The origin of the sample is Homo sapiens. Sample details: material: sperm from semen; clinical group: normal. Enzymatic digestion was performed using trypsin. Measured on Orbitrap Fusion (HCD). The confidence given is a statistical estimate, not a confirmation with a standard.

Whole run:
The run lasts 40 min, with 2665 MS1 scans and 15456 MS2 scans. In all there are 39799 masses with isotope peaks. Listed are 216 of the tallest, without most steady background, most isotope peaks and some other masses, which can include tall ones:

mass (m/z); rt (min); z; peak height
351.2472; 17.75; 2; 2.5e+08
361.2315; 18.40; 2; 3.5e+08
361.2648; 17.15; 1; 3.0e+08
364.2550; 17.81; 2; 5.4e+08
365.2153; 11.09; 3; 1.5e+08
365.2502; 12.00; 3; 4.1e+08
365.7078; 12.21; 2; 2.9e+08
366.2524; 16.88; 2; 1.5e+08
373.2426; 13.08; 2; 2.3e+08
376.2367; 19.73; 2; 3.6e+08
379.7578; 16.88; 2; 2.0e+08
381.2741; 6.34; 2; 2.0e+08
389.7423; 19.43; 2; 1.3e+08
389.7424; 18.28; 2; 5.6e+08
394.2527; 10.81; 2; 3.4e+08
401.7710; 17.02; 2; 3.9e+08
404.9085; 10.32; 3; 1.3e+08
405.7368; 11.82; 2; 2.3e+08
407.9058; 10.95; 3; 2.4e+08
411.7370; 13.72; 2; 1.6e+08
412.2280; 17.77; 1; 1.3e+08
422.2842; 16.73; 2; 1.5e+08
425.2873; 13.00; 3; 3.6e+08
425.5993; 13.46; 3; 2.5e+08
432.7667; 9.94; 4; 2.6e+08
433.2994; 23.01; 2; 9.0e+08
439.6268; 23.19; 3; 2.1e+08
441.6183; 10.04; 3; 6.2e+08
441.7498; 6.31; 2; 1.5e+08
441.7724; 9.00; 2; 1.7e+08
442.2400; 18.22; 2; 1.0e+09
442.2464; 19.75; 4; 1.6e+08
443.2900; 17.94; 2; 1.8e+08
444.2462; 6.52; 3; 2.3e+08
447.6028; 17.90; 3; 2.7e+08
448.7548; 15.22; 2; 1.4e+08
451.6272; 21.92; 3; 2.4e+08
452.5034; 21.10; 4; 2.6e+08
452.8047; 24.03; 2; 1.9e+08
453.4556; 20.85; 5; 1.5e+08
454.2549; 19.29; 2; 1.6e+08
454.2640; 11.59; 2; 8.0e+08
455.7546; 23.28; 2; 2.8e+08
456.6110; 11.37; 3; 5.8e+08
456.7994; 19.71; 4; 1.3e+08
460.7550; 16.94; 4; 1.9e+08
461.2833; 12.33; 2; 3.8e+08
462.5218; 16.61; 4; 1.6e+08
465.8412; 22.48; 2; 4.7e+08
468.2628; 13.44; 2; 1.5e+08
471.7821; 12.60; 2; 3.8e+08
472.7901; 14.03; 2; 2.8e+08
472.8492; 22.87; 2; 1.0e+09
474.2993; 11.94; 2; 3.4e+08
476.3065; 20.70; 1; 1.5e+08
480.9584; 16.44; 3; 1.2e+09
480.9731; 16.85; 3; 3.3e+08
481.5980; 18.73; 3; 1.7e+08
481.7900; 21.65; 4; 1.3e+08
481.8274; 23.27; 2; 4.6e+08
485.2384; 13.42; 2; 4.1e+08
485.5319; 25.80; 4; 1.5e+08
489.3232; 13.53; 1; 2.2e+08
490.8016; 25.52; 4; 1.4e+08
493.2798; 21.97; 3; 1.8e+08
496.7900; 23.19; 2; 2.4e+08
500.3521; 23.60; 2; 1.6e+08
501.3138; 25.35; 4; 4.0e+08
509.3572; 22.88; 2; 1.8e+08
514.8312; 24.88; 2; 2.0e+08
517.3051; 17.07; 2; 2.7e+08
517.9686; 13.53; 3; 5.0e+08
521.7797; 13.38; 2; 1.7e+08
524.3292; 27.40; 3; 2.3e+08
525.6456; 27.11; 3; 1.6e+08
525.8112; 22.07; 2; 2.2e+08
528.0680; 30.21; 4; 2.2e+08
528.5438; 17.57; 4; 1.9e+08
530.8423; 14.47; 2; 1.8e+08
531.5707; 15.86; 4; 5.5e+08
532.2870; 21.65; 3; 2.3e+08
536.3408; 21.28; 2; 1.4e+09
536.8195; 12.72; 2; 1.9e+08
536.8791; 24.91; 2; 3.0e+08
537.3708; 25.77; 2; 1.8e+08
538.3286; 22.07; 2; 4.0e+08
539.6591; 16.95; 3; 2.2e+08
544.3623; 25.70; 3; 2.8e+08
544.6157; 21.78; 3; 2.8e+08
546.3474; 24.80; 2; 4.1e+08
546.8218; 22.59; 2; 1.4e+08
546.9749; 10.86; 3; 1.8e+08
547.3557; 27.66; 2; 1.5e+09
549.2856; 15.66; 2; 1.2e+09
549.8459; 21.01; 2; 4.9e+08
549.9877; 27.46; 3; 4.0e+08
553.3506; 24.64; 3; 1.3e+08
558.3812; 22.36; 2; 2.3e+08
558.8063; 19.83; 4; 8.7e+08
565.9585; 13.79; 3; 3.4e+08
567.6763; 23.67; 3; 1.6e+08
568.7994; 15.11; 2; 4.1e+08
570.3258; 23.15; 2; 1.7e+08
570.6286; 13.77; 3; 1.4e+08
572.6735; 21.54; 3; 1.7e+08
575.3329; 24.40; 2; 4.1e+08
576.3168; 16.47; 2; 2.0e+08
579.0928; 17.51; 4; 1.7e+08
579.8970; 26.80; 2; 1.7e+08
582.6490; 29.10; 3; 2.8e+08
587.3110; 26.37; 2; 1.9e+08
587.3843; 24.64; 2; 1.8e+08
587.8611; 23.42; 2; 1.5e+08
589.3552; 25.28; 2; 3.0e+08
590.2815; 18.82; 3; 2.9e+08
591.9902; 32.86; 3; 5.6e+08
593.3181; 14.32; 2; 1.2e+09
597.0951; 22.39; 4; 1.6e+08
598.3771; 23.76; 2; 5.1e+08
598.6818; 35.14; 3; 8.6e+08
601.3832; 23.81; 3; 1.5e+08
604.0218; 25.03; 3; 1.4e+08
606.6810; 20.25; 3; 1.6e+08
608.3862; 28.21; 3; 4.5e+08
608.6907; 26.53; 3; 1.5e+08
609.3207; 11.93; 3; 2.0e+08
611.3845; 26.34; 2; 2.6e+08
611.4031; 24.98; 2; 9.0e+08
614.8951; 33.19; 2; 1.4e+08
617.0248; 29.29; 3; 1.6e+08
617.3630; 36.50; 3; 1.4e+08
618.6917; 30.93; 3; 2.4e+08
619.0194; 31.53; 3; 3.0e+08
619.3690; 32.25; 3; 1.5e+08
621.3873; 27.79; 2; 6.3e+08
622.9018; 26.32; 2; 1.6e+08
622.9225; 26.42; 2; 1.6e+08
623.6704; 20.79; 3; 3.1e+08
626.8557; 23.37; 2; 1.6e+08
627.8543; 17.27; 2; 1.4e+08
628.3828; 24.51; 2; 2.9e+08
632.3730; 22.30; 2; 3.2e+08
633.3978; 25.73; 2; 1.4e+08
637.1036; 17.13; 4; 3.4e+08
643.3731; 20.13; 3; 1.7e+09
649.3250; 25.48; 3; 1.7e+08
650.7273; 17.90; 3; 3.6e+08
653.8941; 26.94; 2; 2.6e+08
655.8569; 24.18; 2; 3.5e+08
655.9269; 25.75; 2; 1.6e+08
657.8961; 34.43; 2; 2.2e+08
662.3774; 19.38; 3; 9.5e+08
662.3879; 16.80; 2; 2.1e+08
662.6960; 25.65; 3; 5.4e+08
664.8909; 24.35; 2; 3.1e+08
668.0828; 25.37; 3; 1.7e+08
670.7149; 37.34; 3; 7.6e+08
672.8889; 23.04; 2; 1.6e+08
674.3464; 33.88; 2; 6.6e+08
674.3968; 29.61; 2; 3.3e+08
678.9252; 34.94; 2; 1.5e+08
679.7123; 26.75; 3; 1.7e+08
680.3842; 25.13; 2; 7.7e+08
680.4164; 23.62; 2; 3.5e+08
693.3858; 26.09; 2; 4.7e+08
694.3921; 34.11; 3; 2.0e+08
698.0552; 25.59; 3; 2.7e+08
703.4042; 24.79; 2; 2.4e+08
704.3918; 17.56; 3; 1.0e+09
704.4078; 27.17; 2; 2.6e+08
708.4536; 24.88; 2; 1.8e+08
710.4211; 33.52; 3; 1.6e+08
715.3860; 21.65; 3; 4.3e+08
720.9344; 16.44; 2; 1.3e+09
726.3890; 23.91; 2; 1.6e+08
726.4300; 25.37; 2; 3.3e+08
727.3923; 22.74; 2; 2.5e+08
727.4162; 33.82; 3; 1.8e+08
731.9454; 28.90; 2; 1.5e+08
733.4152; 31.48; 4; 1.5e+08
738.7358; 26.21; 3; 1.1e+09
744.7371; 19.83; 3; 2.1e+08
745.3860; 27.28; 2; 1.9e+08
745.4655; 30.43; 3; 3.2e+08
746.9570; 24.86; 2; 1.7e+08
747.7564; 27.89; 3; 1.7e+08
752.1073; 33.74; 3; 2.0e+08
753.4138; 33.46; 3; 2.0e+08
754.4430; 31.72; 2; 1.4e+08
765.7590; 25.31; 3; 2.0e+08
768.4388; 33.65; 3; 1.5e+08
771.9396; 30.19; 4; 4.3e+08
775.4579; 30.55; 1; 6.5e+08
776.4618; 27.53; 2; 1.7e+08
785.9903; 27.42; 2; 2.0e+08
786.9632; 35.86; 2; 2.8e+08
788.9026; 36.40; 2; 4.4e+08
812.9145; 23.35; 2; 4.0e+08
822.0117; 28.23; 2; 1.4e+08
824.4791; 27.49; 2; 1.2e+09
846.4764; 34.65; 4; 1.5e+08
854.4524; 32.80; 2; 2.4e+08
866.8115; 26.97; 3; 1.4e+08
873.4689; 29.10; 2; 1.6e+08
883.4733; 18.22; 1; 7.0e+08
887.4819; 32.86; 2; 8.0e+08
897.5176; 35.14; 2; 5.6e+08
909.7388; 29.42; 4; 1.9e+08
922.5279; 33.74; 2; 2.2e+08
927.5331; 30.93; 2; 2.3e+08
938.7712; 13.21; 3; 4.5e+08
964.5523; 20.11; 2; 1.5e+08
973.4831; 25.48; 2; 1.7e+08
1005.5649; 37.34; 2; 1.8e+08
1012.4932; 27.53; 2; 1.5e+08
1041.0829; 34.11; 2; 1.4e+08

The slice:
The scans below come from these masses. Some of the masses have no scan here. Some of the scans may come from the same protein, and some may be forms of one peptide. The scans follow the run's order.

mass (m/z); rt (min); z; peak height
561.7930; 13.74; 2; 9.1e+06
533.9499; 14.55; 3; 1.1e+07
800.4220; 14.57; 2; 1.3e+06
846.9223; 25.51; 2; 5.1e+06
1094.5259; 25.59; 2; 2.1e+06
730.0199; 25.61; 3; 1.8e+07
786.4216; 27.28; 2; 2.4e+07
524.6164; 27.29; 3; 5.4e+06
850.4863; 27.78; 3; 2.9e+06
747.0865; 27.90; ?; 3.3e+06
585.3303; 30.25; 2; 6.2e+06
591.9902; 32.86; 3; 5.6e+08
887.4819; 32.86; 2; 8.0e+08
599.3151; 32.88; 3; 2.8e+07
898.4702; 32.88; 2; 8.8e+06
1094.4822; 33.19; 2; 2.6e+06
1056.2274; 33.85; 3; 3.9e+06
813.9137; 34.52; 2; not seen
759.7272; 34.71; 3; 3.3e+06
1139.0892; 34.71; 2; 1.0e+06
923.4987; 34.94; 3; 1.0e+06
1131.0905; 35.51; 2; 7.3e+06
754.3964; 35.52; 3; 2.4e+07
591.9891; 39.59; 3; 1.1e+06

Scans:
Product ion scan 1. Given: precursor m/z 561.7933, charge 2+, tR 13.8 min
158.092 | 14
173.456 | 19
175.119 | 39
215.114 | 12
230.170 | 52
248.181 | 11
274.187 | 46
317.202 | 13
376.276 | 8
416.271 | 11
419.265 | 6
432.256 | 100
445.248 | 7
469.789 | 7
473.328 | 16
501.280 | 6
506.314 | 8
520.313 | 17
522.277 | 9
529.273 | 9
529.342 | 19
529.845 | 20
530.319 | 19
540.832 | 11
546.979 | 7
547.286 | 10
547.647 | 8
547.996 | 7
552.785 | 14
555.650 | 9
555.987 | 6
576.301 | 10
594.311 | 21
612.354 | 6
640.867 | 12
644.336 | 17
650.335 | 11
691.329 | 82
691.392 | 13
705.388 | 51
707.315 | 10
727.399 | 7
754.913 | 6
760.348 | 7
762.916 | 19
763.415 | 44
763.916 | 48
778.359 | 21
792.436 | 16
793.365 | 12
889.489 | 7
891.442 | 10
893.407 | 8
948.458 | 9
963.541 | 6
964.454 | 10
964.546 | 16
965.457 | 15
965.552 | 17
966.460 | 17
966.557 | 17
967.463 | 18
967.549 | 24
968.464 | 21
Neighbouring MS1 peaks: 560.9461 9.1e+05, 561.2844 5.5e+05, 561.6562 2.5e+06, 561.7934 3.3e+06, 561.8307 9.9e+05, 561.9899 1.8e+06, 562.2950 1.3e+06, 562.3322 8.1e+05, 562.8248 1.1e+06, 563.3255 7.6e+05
Peptide candidates: {"(tmt)-SVC(cam)DSLGR": 0.99}
Source protein: Acrosin-binding protein (ACRBP, Q8NEB7)
Peak identities:
- y1, 175.12
- y4, 432.26
- y5, 547.29
- y6, 707.32
- b1, 317.20
- b2, 416.27
- b3, 576.30
- b4, 691.33
- b5, 778.36
- b6, 891.44
- b7, 948.46
- y1-17, 158.09
- y2-17, 215.11
- y5-18, 529.27
- b5-18, 760.35
- parent-18^2, 552.79
- whole tag, 230.17

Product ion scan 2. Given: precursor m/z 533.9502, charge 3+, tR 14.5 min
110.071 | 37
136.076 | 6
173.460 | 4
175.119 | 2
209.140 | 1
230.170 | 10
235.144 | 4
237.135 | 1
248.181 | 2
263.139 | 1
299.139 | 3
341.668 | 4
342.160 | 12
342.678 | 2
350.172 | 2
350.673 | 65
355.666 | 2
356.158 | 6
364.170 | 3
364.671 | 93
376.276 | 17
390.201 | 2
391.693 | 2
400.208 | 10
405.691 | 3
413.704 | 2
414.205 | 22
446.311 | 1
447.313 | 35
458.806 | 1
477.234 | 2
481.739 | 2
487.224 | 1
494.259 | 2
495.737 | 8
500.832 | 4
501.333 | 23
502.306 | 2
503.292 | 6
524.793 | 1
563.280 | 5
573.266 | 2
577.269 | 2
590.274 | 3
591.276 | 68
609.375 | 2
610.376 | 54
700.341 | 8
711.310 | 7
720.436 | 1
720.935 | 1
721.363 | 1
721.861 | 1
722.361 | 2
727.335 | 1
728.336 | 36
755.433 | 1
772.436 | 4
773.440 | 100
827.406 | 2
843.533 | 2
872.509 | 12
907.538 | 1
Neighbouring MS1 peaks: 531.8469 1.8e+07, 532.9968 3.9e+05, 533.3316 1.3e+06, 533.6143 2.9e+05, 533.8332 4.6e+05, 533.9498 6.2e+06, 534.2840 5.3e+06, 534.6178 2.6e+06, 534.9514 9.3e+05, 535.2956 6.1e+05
Peptide candidates: {"(tmt)-C(cam)SNHVYYAK(tmt)": 0.99}
Source protein: Acrosin-binding protein (ACRBP, Q8NEB7)
Peak identities:
- y1, 376.28
- y2, 447.31
- y3, 610.38
- y4, 773.44
- y5, 872.51
- b1, 390.20
- b2, 477.23
- b3, 591.28
- b4, 728.34
- b4^2, 364.67
- b5, 827.41
- b5^2, 414.21
- b6^2, 495.74
- b7^2, 577.27
- y4-18, 755.43
- b3-18, 573.27
- b4-17, 711.31
- b4-18^2, 355.67
- b4-17^2, 356.16
- b5-17^2, 405.69
- b6-17^2, 487.22
- a3, 563.28
- a4, 700.34
- int. HV-28, 209.14
- int. VY-28, 235.14
- int. HV, 237.14
- int. VY, 263.14
- imm(H), 110.07
- imm(Y), 136.08
- whole tag, 230.17

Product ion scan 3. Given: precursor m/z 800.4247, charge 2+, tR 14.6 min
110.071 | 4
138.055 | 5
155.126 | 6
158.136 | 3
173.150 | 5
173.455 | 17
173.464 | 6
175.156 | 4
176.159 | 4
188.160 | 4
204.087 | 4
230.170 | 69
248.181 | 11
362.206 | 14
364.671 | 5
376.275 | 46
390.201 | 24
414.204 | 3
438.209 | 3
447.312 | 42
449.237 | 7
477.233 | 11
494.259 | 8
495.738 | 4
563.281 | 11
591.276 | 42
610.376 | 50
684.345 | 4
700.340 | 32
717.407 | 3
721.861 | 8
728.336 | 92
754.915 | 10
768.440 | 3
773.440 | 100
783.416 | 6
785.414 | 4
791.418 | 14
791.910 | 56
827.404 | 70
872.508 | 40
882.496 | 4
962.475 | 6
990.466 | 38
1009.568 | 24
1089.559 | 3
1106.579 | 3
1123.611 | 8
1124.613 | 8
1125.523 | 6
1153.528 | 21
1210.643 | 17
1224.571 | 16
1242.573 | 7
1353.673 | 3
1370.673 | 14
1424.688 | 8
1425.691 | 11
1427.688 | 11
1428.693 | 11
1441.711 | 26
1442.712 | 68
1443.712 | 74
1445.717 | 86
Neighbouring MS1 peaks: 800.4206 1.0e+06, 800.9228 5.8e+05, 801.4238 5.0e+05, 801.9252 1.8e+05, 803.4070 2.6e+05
Same neutral mass as scan 2, in a different charge state and at about the same time. Recurring here: scan 2's b5, b5^2, b6^2, y1, y2, y3, y4 and y5.
Peptide candidates: {"(tmt)-C(cam)SNHVYYAK(tmt)": 0.99}
Source protein: Acrosin-binding protein (ACRBP, Q8NEB7)
Peak identities:
- y1, 376.28
- y2, 447.31
- y3, 610.38
- y4, 773.44
- y5, 872.51
- y6, 1009.57
- y7, 1123.61
- y8, 1210.64
- b1, 390.20
- b2, 477.23
- b3, 591.28
- b4, 728.34
- b4^2, 364.67
- b5, 827.40
- b5^2, 414.20
- b6, 990.47
- b6^2, 495.74
- b7, 1153.53
- b8, 1224.57
- y7-17, 1106.58
- a1, 362.21
- a2, 449.24
- a3, 563.28
- a4, 700.34
- a6, 962.48
- parent-18^2, 791.42
- parent-17^2, 791.91
- int. SNHV, 438.21
- imm(H), 110.07
- whole tag, 230.17
- y7 M+1, 1124.61

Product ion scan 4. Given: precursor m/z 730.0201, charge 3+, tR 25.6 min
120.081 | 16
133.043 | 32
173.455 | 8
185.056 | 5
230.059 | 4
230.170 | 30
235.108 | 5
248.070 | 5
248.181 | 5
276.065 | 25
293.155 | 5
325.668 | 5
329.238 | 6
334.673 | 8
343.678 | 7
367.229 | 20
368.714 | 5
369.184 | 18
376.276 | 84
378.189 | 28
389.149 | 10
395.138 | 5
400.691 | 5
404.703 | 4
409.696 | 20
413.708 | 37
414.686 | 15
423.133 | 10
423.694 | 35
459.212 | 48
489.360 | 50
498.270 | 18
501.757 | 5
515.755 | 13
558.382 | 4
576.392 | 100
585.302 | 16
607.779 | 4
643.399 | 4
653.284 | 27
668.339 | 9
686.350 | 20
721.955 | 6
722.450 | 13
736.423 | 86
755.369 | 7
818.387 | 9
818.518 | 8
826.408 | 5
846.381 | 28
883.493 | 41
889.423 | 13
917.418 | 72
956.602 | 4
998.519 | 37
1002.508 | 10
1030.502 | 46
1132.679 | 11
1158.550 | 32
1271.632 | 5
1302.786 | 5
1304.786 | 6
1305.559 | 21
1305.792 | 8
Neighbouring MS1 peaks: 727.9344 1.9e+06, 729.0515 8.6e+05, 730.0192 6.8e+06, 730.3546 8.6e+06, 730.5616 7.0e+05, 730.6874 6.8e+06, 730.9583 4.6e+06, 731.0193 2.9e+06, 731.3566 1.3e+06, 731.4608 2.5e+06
Peptide candidates: {"(tmt)-HMSTC(cam)ALC(cam)DFC(cam)SLK(tmt)": 0.99}
Source protein: Acrosin-binding protein (ACRBP, Q8NEB7)
Peak identities:
- y1, 376.28
- y2, 489.36
- y3, 576.39
- y4, 736.42
- y4^2, 368.71
- y5, 883.49
- y6, 998.52
- y7, 1158.55
- y8, 1271.63
- b1, 367.23
- b2, 498.27
- b3, 585.30
- b3^2, 293.16
- b4, 686.35
- b4^2, 343.68
- b5, 846.38
- b5^2, 423.69
- b6, 917.42
- b6^2, 459.21
- b7, 1030.50
- b7^2, 515.76
- b9, 1305.56
- b9^2, 653.28
- y3-18, 558.38
- b4-18, 668.34
- b4-18^2, 334.67
- b5-18^2, 414.69
- a5, 818.39
- a6, 889.42
- a7, 1002.51
- int. C(cam)S-18, 230.06
- int. C(cam)S, 248.07
- int. C(cam)D, 276.07
- int. LC(cam)D, 389.15
- int. FC(cam)S, 395.14
- int. C(cam)DF, 423.13
- imm(F), 120.08
- imm(C(cam)), 133.04
- whole tag, 230.17
Likely interfering peptide: (tmt)-VTNVSLLEK(tmt) [z=2] - b4 643.40, y5 818.52, b7 956.60, y8 1132.68

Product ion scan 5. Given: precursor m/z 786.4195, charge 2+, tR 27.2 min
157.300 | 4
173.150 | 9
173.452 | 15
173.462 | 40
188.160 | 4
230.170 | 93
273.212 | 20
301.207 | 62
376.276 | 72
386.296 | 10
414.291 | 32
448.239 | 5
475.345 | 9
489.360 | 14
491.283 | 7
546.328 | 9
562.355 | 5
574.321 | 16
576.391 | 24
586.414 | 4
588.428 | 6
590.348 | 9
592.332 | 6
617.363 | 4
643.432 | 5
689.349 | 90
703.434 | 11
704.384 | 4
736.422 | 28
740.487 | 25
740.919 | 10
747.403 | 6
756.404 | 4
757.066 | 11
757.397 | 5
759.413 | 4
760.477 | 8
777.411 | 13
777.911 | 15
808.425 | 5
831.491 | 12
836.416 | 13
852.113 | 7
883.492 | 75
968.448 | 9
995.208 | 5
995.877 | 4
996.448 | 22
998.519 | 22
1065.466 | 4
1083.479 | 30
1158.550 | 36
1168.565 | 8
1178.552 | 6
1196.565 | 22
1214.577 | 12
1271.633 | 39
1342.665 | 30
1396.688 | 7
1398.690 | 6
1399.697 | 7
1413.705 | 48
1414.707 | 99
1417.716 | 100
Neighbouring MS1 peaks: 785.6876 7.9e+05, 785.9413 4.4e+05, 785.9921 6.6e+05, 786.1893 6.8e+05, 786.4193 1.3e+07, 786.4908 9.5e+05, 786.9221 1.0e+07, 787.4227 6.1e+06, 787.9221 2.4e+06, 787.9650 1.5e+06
Relative to scan 4, this peptide measures about 616.21 Da lighter. The peaks in common include that scan's y1, y2, y3, y4, y5, y6, y7 and y8. Moved by the same mass: scan 4's b6 to 301.21 (b1 here), b7 to 414.29 (b2 here), b9 to 689.35 (b4 here).
Peptide candidates: {"(tmt)-ALC(cam)DFC(cam)SLK(tmt)": 0.99}
Source protein: Acrosin-binding protein (ACRBP, Q8NEB7)
Peak identities:
- y1, 376.28
- y2, 489.36
- y3, 576.39
- y4, 736.42
- y5, 883.49
- y6, 998.52
- y7, 1158.55
- y8, 1271.63
- b1, 301.21
- b2, 414.29
- b3, 574.32
- b4, 689.35
- b5, 836.42
- b6, 996.45
- b7, 1083.48
- b8, 1196.57
- b7-18, 1065.47
- b8-18, 1178.55
- a1, 273.21
- a2, 386.30
- a3, 546.33
- a5, 808.43
- a6, 968.45
- a8, 1168.57
- parent-18^2, 777.41
- parent-17^2, 777.91
- whole tag, 230.17

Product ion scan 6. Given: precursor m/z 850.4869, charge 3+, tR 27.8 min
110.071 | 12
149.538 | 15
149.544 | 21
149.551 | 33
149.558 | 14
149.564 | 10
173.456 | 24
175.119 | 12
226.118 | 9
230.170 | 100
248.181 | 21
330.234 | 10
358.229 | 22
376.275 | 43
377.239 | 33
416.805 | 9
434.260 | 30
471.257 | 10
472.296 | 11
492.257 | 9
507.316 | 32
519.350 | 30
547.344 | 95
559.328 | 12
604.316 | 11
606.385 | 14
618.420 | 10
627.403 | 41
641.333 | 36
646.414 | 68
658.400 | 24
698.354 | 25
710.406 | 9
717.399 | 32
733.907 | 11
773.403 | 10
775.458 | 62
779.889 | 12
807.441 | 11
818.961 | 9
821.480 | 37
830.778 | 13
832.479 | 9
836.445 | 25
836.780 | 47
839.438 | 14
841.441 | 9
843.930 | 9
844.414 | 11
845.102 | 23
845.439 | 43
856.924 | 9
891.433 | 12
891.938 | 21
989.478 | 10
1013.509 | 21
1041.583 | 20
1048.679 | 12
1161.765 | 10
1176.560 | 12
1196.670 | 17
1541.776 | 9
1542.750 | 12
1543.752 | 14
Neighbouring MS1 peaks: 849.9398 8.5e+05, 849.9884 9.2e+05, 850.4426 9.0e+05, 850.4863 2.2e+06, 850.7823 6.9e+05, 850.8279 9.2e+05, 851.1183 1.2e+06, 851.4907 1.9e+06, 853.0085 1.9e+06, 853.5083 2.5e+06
Peptide candidates: {"(tmt)-ASTDLSQDELVLTDVK(tmt)K(tmt)": 0.90}
Source protein: Cilia- and flagella-associated protein 43 (CFAP43, Q8NDM7)
Peak identities:
- y1, 376.28
- y3^2, 416.81
- y5, 1048.68
- y6, 1161.77
- b4, 604.32
- b5, 717.40
- b9, 1176.56
- whole tag, 230.17

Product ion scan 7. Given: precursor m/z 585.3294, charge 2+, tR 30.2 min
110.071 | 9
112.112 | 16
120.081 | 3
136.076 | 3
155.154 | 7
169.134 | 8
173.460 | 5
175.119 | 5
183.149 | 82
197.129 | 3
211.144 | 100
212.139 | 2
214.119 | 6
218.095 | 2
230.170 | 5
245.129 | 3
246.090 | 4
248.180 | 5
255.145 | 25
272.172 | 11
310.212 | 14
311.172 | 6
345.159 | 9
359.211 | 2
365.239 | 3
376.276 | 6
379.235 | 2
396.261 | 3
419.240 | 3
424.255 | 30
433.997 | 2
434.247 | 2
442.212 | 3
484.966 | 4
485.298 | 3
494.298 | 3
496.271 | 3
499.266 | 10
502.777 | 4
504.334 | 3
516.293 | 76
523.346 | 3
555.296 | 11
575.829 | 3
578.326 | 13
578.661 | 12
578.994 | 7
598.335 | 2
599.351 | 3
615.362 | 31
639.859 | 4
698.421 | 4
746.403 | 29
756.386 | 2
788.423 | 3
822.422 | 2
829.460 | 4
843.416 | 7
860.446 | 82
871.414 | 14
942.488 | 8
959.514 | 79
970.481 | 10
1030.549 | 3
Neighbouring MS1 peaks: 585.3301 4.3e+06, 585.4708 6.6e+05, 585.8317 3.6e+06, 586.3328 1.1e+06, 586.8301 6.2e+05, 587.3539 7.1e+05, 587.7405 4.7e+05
Peptide candidates: not identified

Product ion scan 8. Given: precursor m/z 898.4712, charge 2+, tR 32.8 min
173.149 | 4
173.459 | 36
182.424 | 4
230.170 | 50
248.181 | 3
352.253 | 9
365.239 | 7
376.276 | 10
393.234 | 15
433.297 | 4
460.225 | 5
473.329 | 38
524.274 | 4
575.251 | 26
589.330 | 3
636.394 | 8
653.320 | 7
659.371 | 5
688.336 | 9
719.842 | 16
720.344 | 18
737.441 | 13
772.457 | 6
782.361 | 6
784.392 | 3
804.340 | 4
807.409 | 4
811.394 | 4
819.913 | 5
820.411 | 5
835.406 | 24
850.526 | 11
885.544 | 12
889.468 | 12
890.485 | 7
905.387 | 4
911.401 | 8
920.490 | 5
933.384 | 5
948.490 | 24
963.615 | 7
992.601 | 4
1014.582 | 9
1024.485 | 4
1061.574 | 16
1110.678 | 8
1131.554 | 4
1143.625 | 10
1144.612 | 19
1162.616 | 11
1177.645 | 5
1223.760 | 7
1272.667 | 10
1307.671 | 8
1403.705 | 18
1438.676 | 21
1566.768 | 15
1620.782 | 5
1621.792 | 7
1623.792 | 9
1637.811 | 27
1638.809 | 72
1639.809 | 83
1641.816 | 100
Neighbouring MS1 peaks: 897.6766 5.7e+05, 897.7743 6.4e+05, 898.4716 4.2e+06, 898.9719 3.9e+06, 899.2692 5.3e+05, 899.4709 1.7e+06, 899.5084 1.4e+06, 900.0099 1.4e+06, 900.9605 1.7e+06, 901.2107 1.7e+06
Peptide candidates: none found

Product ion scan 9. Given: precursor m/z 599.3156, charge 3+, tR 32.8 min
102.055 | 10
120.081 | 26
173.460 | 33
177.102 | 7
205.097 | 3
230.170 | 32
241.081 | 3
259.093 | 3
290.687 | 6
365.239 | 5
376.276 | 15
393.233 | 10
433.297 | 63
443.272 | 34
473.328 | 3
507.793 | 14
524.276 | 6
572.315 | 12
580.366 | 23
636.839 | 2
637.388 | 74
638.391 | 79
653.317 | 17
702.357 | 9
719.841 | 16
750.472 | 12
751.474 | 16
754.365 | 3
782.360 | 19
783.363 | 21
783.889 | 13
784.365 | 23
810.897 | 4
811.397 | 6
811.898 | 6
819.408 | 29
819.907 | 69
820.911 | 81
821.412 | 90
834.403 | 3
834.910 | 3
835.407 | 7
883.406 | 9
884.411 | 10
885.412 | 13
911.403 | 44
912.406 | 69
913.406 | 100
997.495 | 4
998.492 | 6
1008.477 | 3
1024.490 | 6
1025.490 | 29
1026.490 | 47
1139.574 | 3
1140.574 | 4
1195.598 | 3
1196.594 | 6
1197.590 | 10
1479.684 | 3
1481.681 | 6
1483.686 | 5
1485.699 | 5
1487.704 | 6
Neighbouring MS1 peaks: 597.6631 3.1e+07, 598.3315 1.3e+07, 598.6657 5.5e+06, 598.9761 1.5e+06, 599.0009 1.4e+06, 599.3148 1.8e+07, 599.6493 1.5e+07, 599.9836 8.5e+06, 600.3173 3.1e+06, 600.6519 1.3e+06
Peptide candidates: no confident match

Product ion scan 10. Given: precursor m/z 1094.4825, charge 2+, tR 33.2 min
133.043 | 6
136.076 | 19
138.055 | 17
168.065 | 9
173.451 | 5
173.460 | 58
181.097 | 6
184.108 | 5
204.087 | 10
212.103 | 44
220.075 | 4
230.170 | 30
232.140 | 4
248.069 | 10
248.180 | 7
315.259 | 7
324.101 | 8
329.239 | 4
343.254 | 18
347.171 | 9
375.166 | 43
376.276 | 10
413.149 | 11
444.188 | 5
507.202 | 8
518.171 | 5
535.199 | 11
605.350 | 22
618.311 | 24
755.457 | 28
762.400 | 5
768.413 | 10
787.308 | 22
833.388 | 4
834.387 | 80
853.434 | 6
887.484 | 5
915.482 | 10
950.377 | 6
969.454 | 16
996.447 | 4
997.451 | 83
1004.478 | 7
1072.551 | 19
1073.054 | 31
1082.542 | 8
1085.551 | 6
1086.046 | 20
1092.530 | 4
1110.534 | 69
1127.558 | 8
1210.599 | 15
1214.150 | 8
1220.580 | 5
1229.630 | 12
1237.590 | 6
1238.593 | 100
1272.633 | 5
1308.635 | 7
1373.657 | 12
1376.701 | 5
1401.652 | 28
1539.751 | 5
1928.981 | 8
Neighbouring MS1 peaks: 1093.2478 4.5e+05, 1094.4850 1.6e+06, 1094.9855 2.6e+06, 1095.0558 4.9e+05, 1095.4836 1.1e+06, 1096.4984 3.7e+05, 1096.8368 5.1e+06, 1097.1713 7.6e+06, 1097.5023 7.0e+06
Peptide candidates: {"(tmt)-IC(cam)DTDYIQYPNYC(cam)SF": 0.99}
Source protein: Acrosin-binding protein (ACRBP, Q8NEB7)
Peak identities:
- y3, 413.15
- y6, 787.31
- y7, 950.38
- b1, 343.25
- b3, 618.31
- b5, 834.39
- b6, 997.45
- b7, 1110.53
- b8, 1238.59
- b9, 1401.65
- b7-18, 1092.53
- b8-18, 1220.58
- a1, 315.26
- a6, 969.45
- a7, 1082.54
- a8, 1210.60
- a9, 1373.66
- int. PN-28, 184.11
- int. PN, 212.10
- int. C(cam)S-28, 220.08
- int. C(cam)S, 248.07
- int. YC(cam), 324.10
- int. YPN, 375.17
- int. PNYC(cam), 535.20
- imm(C(cam)), 133.04
- imm(Y), 136.08
- whole tag, 230.17

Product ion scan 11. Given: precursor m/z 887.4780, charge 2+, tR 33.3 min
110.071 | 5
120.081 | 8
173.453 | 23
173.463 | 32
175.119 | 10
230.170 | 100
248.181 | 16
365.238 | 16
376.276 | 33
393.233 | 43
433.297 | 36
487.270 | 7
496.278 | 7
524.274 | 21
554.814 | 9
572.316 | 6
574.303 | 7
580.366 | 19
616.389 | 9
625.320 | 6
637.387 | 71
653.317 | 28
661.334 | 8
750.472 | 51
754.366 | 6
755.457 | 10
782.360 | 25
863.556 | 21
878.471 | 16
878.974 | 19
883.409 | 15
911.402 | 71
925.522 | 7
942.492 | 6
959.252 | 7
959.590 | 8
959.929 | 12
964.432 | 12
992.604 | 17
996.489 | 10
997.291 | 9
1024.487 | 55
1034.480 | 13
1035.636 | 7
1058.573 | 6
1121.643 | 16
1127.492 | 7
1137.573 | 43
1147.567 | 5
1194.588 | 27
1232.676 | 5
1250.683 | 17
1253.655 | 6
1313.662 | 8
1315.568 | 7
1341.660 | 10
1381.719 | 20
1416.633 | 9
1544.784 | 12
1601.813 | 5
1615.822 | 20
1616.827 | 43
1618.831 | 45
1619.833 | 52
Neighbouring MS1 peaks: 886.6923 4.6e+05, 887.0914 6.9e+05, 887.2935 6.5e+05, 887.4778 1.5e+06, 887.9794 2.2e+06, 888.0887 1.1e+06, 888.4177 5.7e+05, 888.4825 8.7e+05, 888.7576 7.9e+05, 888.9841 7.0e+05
Peptide candidates: {"(tmt)-YMEEEILGFGK(tmt)": 0.99}
Source protein: Acrosin-binding protein (ACRBP, Q8NEB7)
Peak identities:
- y1, 376.28
- y2, 433.30
- y3, 580.37
- y4, 637.39
- y5, 750.47
- y6, 863.56
- y7, 992.60
- y8, 1121.64
- y9, 1250.68
- y10, 1381.72
- b1, 393.23
- b2, 524.27
- b3, 653.32
- b4, 782.36
- b5, 911.40
- b6, 1024.49
- b7, 1137.57
- b8, 1194.59
- b9, 1341.66
- y9-18, 1232.68
- a1, 365.24
- a2, 496.28
- a3, 625.32
- a4, 754.37
- a5, 883.41
- a6, 996.49
- a9, 1313.66
- parent-18^2, 878.47
- parent-17^2, 878.97
- imm(F), 120.08
- whole tag, 230.17

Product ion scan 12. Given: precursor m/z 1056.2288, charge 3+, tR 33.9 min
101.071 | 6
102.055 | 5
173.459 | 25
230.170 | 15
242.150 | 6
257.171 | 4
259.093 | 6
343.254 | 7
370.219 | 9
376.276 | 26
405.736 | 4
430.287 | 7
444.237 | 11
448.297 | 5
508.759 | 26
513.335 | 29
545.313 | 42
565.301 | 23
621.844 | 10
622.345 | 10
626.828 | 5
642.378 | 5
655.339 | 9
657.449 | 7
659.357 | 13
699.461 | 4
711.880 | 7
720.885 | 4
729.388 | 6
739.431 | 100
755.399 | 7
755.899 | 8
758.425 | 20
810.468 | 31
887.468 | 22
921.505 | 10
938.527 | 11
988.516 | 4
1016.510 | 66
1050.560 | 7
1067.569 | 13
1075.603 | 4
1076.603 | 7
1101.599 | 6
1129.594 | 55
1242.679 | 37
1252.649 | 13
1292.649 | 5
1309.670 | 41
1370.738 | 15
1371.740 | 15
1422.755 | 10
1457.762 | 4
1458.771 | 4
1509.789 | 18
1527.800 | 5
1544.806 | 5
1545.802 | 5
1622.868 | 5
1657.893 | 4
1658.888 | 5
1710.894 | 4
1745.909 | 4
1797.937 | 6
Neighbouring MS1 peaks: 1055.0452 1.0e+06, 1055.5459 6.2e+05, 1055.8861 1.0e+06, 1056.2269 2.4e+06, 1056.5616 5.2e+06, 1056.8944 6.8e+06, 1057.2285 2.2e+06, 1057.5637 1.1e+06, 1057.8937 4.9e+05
Peptide candidates: {"(tmt)-LSN(deam)NVEELLQSSLSLGGQEQAPEHK(tmt)": 0.98}
Source protein: Acrosin-binding protein (ACRBP, Q8NEB7)
Peak identities:
- y1, 376.28
- y2, 513.34
- y2^2, 257.17
- y3, 642.38
- y4, 739.43
- y4^2, 370.22
- y5, 810.47
- y5^2, 405.74
- y6, 938.53
- y7, 1067.57
- y9, 1252.65
- y9^2, 626.83
- y10, 1309.67
- y10^2, 655.34
- y11, 1422.76
- y11^2, 711.88
- y12, 1509.79
- y12^2, 755.40
- y13, 1622.87
- b1, 343.25
- b2, 430.29
- b3, 545.31
- b4, 659.36
- b5, 758.43
- b6, 887.47
- b7, 1016.51
- b8, 1129.59
- b9, 1242.68
- b10, 1370.74
- b11, 1457.76
- b12, 1544.81
- b13, 1657.89
- y6-17, 921.51
- y10-17, 1292.65
- a7, 988.52
- a8, 1101.60
- parent-17^3, 1050.56
- int. LQ, 242.15
- int. EE, 259.09
- imm(Q), 101.07
- imm(E), 102.06
- whole tag, 230.17
- y12^2 M+1, 755.90
- b10 M+1, 1371.74
- b11 M+1, 1458.77
- b12 M+1, 1545.80
- b13 M+1, 1658.89

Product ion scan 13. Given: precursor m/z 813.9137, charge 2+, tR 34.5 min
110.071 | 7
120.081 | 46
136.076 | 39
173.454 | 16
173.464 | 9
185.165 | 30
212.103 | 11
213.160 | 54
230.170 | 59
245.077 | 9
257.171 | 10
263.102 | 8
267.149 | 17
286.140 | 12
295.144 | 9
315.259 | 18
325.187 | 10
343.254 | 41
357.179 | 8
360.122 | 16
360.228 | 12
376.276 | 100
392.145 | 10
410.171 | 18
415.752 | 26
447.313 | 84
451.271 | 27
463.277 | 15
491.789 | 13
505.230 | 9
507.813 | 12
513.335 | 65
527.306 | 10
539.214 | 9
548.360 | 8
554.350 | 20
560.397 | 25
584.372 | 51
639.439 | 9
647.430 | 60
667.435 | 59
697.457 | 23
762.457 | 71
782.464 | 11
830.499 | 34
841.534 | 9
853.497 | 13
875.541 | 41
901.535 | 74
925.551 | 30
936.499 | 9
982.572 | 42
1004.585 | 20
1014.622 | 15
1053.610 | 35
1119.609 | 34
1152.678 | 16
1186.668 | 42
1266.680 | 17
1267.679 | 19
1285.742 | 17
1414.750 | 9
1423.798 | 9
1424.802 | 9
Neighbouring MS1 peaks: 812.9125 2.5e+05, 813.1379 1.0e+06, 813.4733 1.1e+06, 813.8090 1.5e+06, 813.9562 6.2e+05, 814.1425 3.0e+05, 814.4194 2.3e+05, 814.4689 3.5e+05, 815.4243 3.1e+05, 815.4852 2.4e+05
Peptide candidates: {"(ac)-MEGLSDVASFATK(tmt)": 0.85, "other": 0.15}
Source protein: StAR-related lipid transfer protein 4 (STARD4, Q96DR4)
Peak identities:
- y1, 376.28
- y3, 548.36
- y5, 782.46
- y6, 853.50
- b3, 360.12
- imm(F), 120.08
- whole tag, 230.17
Likely interfering peptide: (tmt)-IPNIYAIGDVVAGPMLAHK(tmt) [z=3] - y2 513.34, b3 554.35, y3 584.37, b4 667.44, y4 697.46, b5 830.50, b6 901.54, y6 925.55, y7 982.57, b7 1014.62, y8 1053.61, y9 1152.68, b9 1186.67, b10 1285.74, y12 1423.80

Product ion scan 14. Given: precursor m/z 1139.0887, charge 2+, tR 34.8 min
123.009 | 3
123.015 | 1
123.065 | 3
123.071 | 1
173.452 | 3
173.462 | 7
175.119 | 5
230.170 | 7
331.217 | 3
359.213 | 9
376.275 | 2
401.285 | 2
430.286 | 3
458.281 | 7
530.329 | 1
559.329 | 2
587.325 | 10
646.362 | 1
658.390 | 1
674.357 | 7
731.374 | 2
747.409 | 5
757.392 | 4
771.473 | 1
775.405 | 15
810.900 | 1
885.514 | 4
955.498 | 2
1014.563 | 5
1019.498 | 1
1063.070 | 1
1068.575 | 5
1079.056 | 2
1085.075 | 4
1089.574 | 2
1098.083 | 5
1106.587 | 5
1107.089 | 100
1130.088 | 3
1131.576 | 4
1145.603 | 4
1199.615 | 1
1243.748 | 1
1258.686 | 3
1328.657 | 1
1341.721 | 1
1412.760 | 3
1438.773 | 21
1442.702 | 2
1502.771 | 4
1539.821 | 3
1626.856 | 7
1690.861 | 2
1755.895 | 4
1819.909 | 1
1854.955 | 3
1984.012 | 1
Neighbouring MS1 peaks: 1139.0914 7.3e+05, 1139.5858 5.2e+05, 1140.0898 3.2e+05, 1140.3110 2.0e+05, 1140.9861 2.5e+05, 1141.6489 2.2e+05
Peptide candidates: {"(tmt)-EVESTPM(ox)IMENIQELIR": 0.99}
Source protein: Acrosin-binding protein (ACRBP, Q8NEB7)
Peak identities:
- y1, 175.12
- y3, 401.29
- y4, 530.33
- y5, 658.39
- y6, 771.47
- y7, 885.51
- y8, 1014.56
- y9, 1145.60
- y10, 1258.69
- y12, 1502.77
- y14, 1690.86
- y15, 1819.91
- b1, 359.21
- b2, 458.28
- b3, 587.33
- b4, 674.36
- b5, 775.41
- b7, 1019.50
- y11-64, 1341.72
- y12-64, 1438.77
- y13-64, 1539.82
- y14-64, 1626.86
- y15-64, 1755.90
- y16-64, 1854.96
- b5-18, 757.39
- b7-64, 955.50
- b8-64, 1068.58
- b9-64, 1199.62
- b10-64, 1328.66
- b11-64, 1442.70
- a1, 331.22
- a2, 430.29
- a3, 559.33
- a4, 646.36
- a5, 747.41
- parent-64^2, 1107.09
- parent-18^2, 1130.09
- whole tag, 230.17

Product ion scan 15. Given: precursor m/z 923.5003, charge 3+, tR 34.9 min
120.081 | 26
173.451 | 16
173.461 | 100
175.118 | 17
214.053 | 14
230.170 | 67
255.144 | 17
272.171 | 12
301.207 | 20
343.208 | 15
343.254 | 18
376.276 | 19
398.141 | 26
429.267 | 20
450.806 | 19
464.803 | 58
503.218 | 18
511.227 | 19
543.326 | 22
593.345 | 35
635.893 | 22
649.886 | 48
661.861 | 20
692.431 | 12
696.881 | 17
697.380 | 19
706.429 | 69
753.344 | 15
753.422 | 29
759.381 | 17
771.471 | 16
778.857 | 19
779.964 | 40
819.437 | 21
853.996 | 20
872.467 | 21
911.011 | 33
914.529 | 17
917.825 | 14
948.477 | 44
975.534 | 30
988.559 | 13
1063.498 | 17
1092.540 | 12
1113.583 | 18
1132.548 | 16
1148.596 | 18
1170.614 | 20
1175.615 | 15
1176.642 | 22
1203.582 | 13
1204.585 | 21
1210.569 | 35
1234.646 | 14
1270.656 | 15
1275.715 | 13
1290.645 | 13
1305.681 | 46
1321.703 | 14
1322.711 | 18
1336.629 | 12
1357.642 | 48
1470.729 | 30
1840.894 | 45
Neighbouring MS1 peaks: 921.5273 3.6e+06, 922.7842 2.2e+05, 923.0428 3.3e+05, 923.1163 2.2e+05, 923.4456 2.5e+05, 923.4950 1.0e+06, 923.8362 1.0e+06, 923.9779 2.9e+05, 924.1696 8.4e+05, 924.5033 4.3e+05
Peptide candidates: {"(tmt)-AQAAK(tmt)PC(cam)ILFFDEFESIAPR": 0.99}
Source protein: Peroxisomal ATPase PEX1 (PEX1, O43933)
Peak identities:
- y1, 175.12
- y2, 272.17
- y3, 343.21
- y5, 543.33
- y7, 819.44
- y8, 948.48
- y9, 1063.50
- y10, 1210.57
- y11, 1357.64
- y12, 1470.73
- y15, 1840.89
- y18^2, 1170.61
- y19^2, 1234.65
- b1, 301.21
- b2, 429.27
- b5^2, 464.80
- b7^2, 593.35
- b8^2, 649.89
- b9^2, 706.43
- b10^2, 779.96
- b12^2, 911.01
- b13^2, 975.53
- b15^2, 1113.58
- y2-17, 255.14
- b16-17^2, 1148.60
- parent-17^3, 917.83
- imm(F), 120.08
- whole tag, 230.17

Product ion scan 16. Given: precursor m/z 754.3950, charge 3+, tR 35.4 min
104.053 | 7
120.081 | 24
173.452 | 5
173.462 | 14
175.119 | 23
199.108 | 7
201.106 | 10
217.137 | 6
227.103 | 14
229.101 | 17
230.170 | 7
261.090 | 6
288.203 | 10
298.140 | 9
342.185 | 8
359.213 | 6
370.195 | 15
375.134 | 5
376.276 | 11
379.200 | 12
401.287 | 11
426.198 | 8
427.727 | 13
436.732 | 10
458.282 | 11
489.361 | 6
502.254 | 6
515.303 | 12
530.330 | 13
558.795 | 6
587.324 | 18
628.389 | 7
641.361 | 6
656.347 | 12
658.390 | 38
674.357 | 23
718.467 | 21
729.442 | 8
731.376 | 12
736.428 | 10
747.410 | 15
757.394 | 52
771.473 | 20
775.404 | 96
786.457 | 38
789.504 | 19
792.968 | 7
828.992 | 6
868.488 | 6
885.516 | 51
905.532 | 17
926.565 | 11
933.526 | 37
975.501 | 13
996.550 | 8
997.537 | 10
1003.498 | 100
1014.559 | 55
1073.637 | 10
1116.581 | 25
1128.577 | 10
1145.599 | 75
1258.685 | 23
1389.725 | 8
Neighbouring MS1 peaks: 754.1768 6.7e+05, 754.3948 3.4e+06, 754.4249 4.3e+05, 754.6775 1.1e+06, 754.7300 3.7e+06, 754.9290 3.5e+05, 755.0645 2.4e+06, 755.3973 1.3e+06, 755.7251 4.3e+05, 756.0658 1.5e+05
Against scan 14, this peptide measures about 16.00 Da lighter. The peaks in common include that scan's y3, y4, y5, y6, y7, y8, y9 and y10. Shifted by that mass: scan 14's b7 to 1003.50.
Peptide candidates: {"(tmt)-EVESTPMIMENIQELIR": 0.99}
Source protein: Acrosin-binding protein (ACRBP, Q8NEB7)
Peak identities:
- y1, 175.12
- y2, 288.20
- y3, 401.29
- y4, 530.33
- y5, 658.39
- y6, 771.47
- y7, 885.52
- y8, 1014.56
- y9, 1145.60
- y10, 1258.69
- y11, 1389.73
- b1, 359.21
- b2, 458.28
- b3, 587.32
- b4, 674.36
- b5, 775.40
- b7, 1003.50
- b8, 1116.58
- y5-17, 641.36
- y7-17, 868.49
- y8-18, 996.55
- y8-17, 997.54
- y9-17, 1128.58
- b4-18, 656.35
- b5-18, 757.39
- a5, 747.41
- a7, 975.50
- int. TP, 199.11
- int. PM-28, 201.11
- int. PM, 229.10
- int. ME, 261.09
- int. PMI, 342.19
- int. MEN, 375.13
- imm(M), 104.05
- whole tag, 230.17
Likely interfering peptide: (tmt)-GVEITGFPEAQALGLEVFHAGTALK(tmt) [z=4] - y1 376.28, y2 489.36, b3 515.30, b4 628.39, y5 718.47, b6 786.46, y6 789.50, y7 926.57, b7 933.53, y8 1073.64

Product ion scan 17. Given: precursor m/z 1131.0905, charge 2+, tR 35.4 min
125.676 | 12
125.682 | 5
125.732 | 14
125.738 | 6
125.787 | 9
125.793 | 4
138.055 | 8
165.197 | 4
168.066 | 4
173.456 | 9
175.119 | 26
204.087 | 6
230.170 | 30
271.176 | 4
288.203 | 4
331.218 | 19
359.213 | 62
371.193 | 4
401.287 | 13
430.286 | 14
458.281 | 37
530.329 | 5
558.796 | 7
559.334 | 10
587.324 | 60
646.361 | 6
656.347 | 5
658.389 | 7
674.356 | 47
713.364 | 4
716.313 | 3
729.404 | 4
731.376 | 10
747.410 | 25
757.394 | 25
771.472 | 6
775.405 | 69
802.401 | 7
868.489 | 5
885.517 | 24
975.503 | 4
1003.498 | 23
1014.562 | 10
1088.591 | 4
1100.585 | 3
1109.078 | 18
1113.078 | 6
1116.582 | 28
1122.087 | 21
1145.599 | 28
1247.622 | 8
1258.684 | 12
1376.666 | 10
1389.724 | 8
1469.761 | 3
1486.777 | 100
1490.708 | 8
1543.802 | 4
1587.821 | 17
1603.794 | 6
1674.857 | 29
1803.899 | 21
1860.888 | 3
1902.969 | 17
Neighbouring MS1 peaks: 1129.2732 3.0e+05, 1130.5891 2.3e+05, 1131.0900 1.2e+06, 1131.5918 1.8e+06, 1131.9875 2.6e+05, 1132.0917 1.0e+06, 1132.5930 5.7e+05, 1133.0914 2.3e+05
The same neutral mass as scan 16, at another charge and at about the same time. Recurring here: that scan's y4, y5, y6, y7, y8, y9, y10 and y11.
Peptide candidates: {"(tmt)-EVESTPMIMENIQELIR": 0.99}
Source protein: Acrosin-binding protein (ACRBP, Q8NEB7)
Peak identities:
- y1, 175.12
- y2, 288.20
- y3, 401.29
- y4, 530.33
- y5, 658.39
- y6, 771.47
- y7, 885.52
- y8, 1014.56
- y9, 1145.60
- y10, 1258.68
- y11, 1389.72
- y12, 1486.78
- y13, 1587.82
- y14, 1674.86
- y15, 1803.90
- y16, 1902.97
- b1, 359.21
- b2, 458.28
- b3, 587.32
- b4, 674.36
- b5, 775.41
- b7, 1003.50
- b8, 1116.58
- b9, 1247.62
- b10, 1376.67
- b11, 1490.71
- b12, 1603.79
- b14, 1860.89
- y2-17, 271.18
- y7-17, 868.49
- y12-17, 1469.76
- b4-18, 656.35
- b5-18, 757.39
- a1, 331.22
- a2, 430.29
- a3, 559.33
- a4, 646.36
- a5, 747.41
- a7, 975.50
- a8, 1088.59
- parent-18^2, 1122.09
- int. IQE, 371.19
- int. PMIMEN, 716.31
- whole tag, 230.17

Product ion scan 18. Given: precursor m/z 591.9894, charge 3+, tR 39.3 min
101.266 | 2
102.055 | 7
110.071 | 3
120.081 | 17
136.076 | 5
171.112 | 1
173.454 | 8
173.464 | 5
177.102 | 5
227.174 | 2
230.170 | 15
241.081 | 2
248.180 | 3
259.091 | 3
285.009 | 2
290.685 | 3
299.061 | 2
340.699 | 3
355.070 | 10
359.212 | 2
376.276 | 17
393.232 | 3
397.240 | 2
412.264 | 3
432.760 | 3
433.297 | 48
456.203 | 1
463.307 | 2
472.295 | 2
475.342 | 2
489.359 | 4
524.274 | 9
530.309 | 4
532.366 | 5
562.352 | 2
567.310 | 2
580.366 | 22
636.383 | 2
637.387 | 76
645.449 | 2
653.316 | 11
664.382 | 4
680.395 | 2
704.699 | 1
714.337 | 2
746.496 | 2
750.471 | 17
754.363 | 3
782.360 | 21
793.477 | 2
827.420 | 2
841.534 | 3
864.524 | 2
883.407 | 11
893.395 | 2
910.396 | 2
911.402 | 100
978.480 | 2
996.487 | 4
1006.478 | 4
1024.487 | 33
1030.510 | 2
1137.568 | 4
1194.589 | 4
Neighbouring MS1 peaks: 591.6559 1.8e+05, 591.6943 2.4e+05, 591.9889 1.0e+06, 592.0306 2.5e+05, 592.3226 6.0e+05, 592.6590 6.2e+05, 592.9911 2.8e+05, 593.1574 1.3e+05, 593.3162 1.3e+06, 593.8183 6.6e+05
Same neutral mass as scan 11, at another charge, but 6 min later. The peaks in common include scan 11's b6, b7, b8, y1, y2, y3, y4 and y5.
Peptide candidates: {"(tmt)-YMEEEILGFGK(tmt)": 0.99}
Source protein: Acrosin-binding protein (ACRBP, Q8NEB7)
Peak identities:
- y1, 376.28
- y2, 433.30
- y3, 580.37
- y3^2, 290.69
- y4, 637.39
- y5, 750.47
- b1, 393.23
- b2, 524.27
- b3, 653.32
- b4, 782.36
- b5, 911.40
- b6, 1024.49
- b7, 1137.57
- b8, 1194.59
- y3-18, 562.35
- b5-18, 893.40
- b6-18, 1006.48
- a4, 754.36
- a5, 883.41
- a6, 996.49
- int. LG, 171.11
- int. IL, 227.17
- int. EE-18, 241.08
- int. EE, 259.09
- imm(E), 102.06
- imm(F), 120.08
- imm(Y), 136.08
- whole tag, 230.17

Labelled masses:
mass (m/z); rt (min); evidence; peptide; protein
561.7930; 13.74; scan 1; (tmt)-SVC(cam)DSLGR; ACRBP
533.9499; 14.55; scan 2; (tmt)-C(cam)SNHVYYAK(tmt); ACRBP
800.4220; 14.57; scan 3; (tmt)-C(cam)SNHVYYAK(tmt); ACRBP
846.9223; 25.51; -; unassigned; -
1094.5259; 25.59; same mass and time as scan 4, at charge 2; (tmt)-HMSTC(cam)ALC(cam)DFC(cam)SLK(tmt); ACRBP
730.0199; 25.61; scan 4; (tmt)-HMSTC(cam)ALC(cam)DFC(cam)SLK(tmt); ACRBP
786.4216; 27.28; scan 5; (tmt)-ALC(cam)DFC(cam)SLK(tmt); ACRBP
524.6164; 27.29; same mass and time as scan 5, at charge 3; (tmt)-ALC(cam)DFC(cam)SLK(tmt); ACRBP
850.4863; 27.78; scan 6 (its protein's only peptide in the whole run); (tmt)-ASTDLSQDELVLTDVK(tmt)K(tmt); CFAP43 (rests on one peptide)
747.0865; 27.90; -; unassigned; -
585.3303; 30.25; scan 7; unassigned; -
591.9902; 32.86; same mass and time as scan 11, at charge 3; (tmt)-YMEEEILGFGK(tmt); ACRBP
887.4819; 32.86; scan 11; (tmt)-YMEEEILGFGK(tmt); ACRBP
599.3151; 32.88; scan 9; unassigned; -
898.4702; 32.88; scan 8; unassigned; -
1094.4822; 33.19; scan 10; (tmt)-IC(cam)DTDYIQYPNYC(cam)SF; ACRBP
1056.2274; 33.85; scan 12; (tmt)-LSN(deam)NVEELLQSSLSLGGQEQAPEHK(tmt); ACRBP
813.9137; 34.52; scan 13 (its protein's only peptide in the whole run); (ac)-MEGLSDVASFATK(tmt); STARD4 (rests on one peptide)
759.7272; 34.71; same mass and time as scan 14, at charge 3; (tmt)-EVESTPM(ox)IMENIQELIR; ACRBP
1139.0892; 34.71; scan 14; (tmt)-EVESTPM(ox)IMENIQELIR; ACRBP
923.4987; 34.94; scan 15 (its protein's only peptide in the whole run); (tmt)-AQAAK(tmt)PC(cam)ILFFDEFESIAPR; PEX1 (rests on one peptide)
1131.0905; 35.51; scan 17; (tmt)-EVESTPMIMENIQELIR; ACRBP
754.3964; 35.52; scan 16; (tmt)-EVESTPMIMENIQELIR; ACRBP
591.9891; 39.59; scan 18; (tmt)-YMEEEILGFGK(tmt); ACRBP

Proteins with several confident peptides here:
- Scans 1, 2, 3, 4, 5, 10, 11, 12, 14, 16, 17 and 18: 8 peptides of Acrosin-binding protein (ACRBP, Q8NEB7). These scans cover residues 111-119, 172-196, 274-290, 348-366, 368-381 and 476-490 of its 543 residues.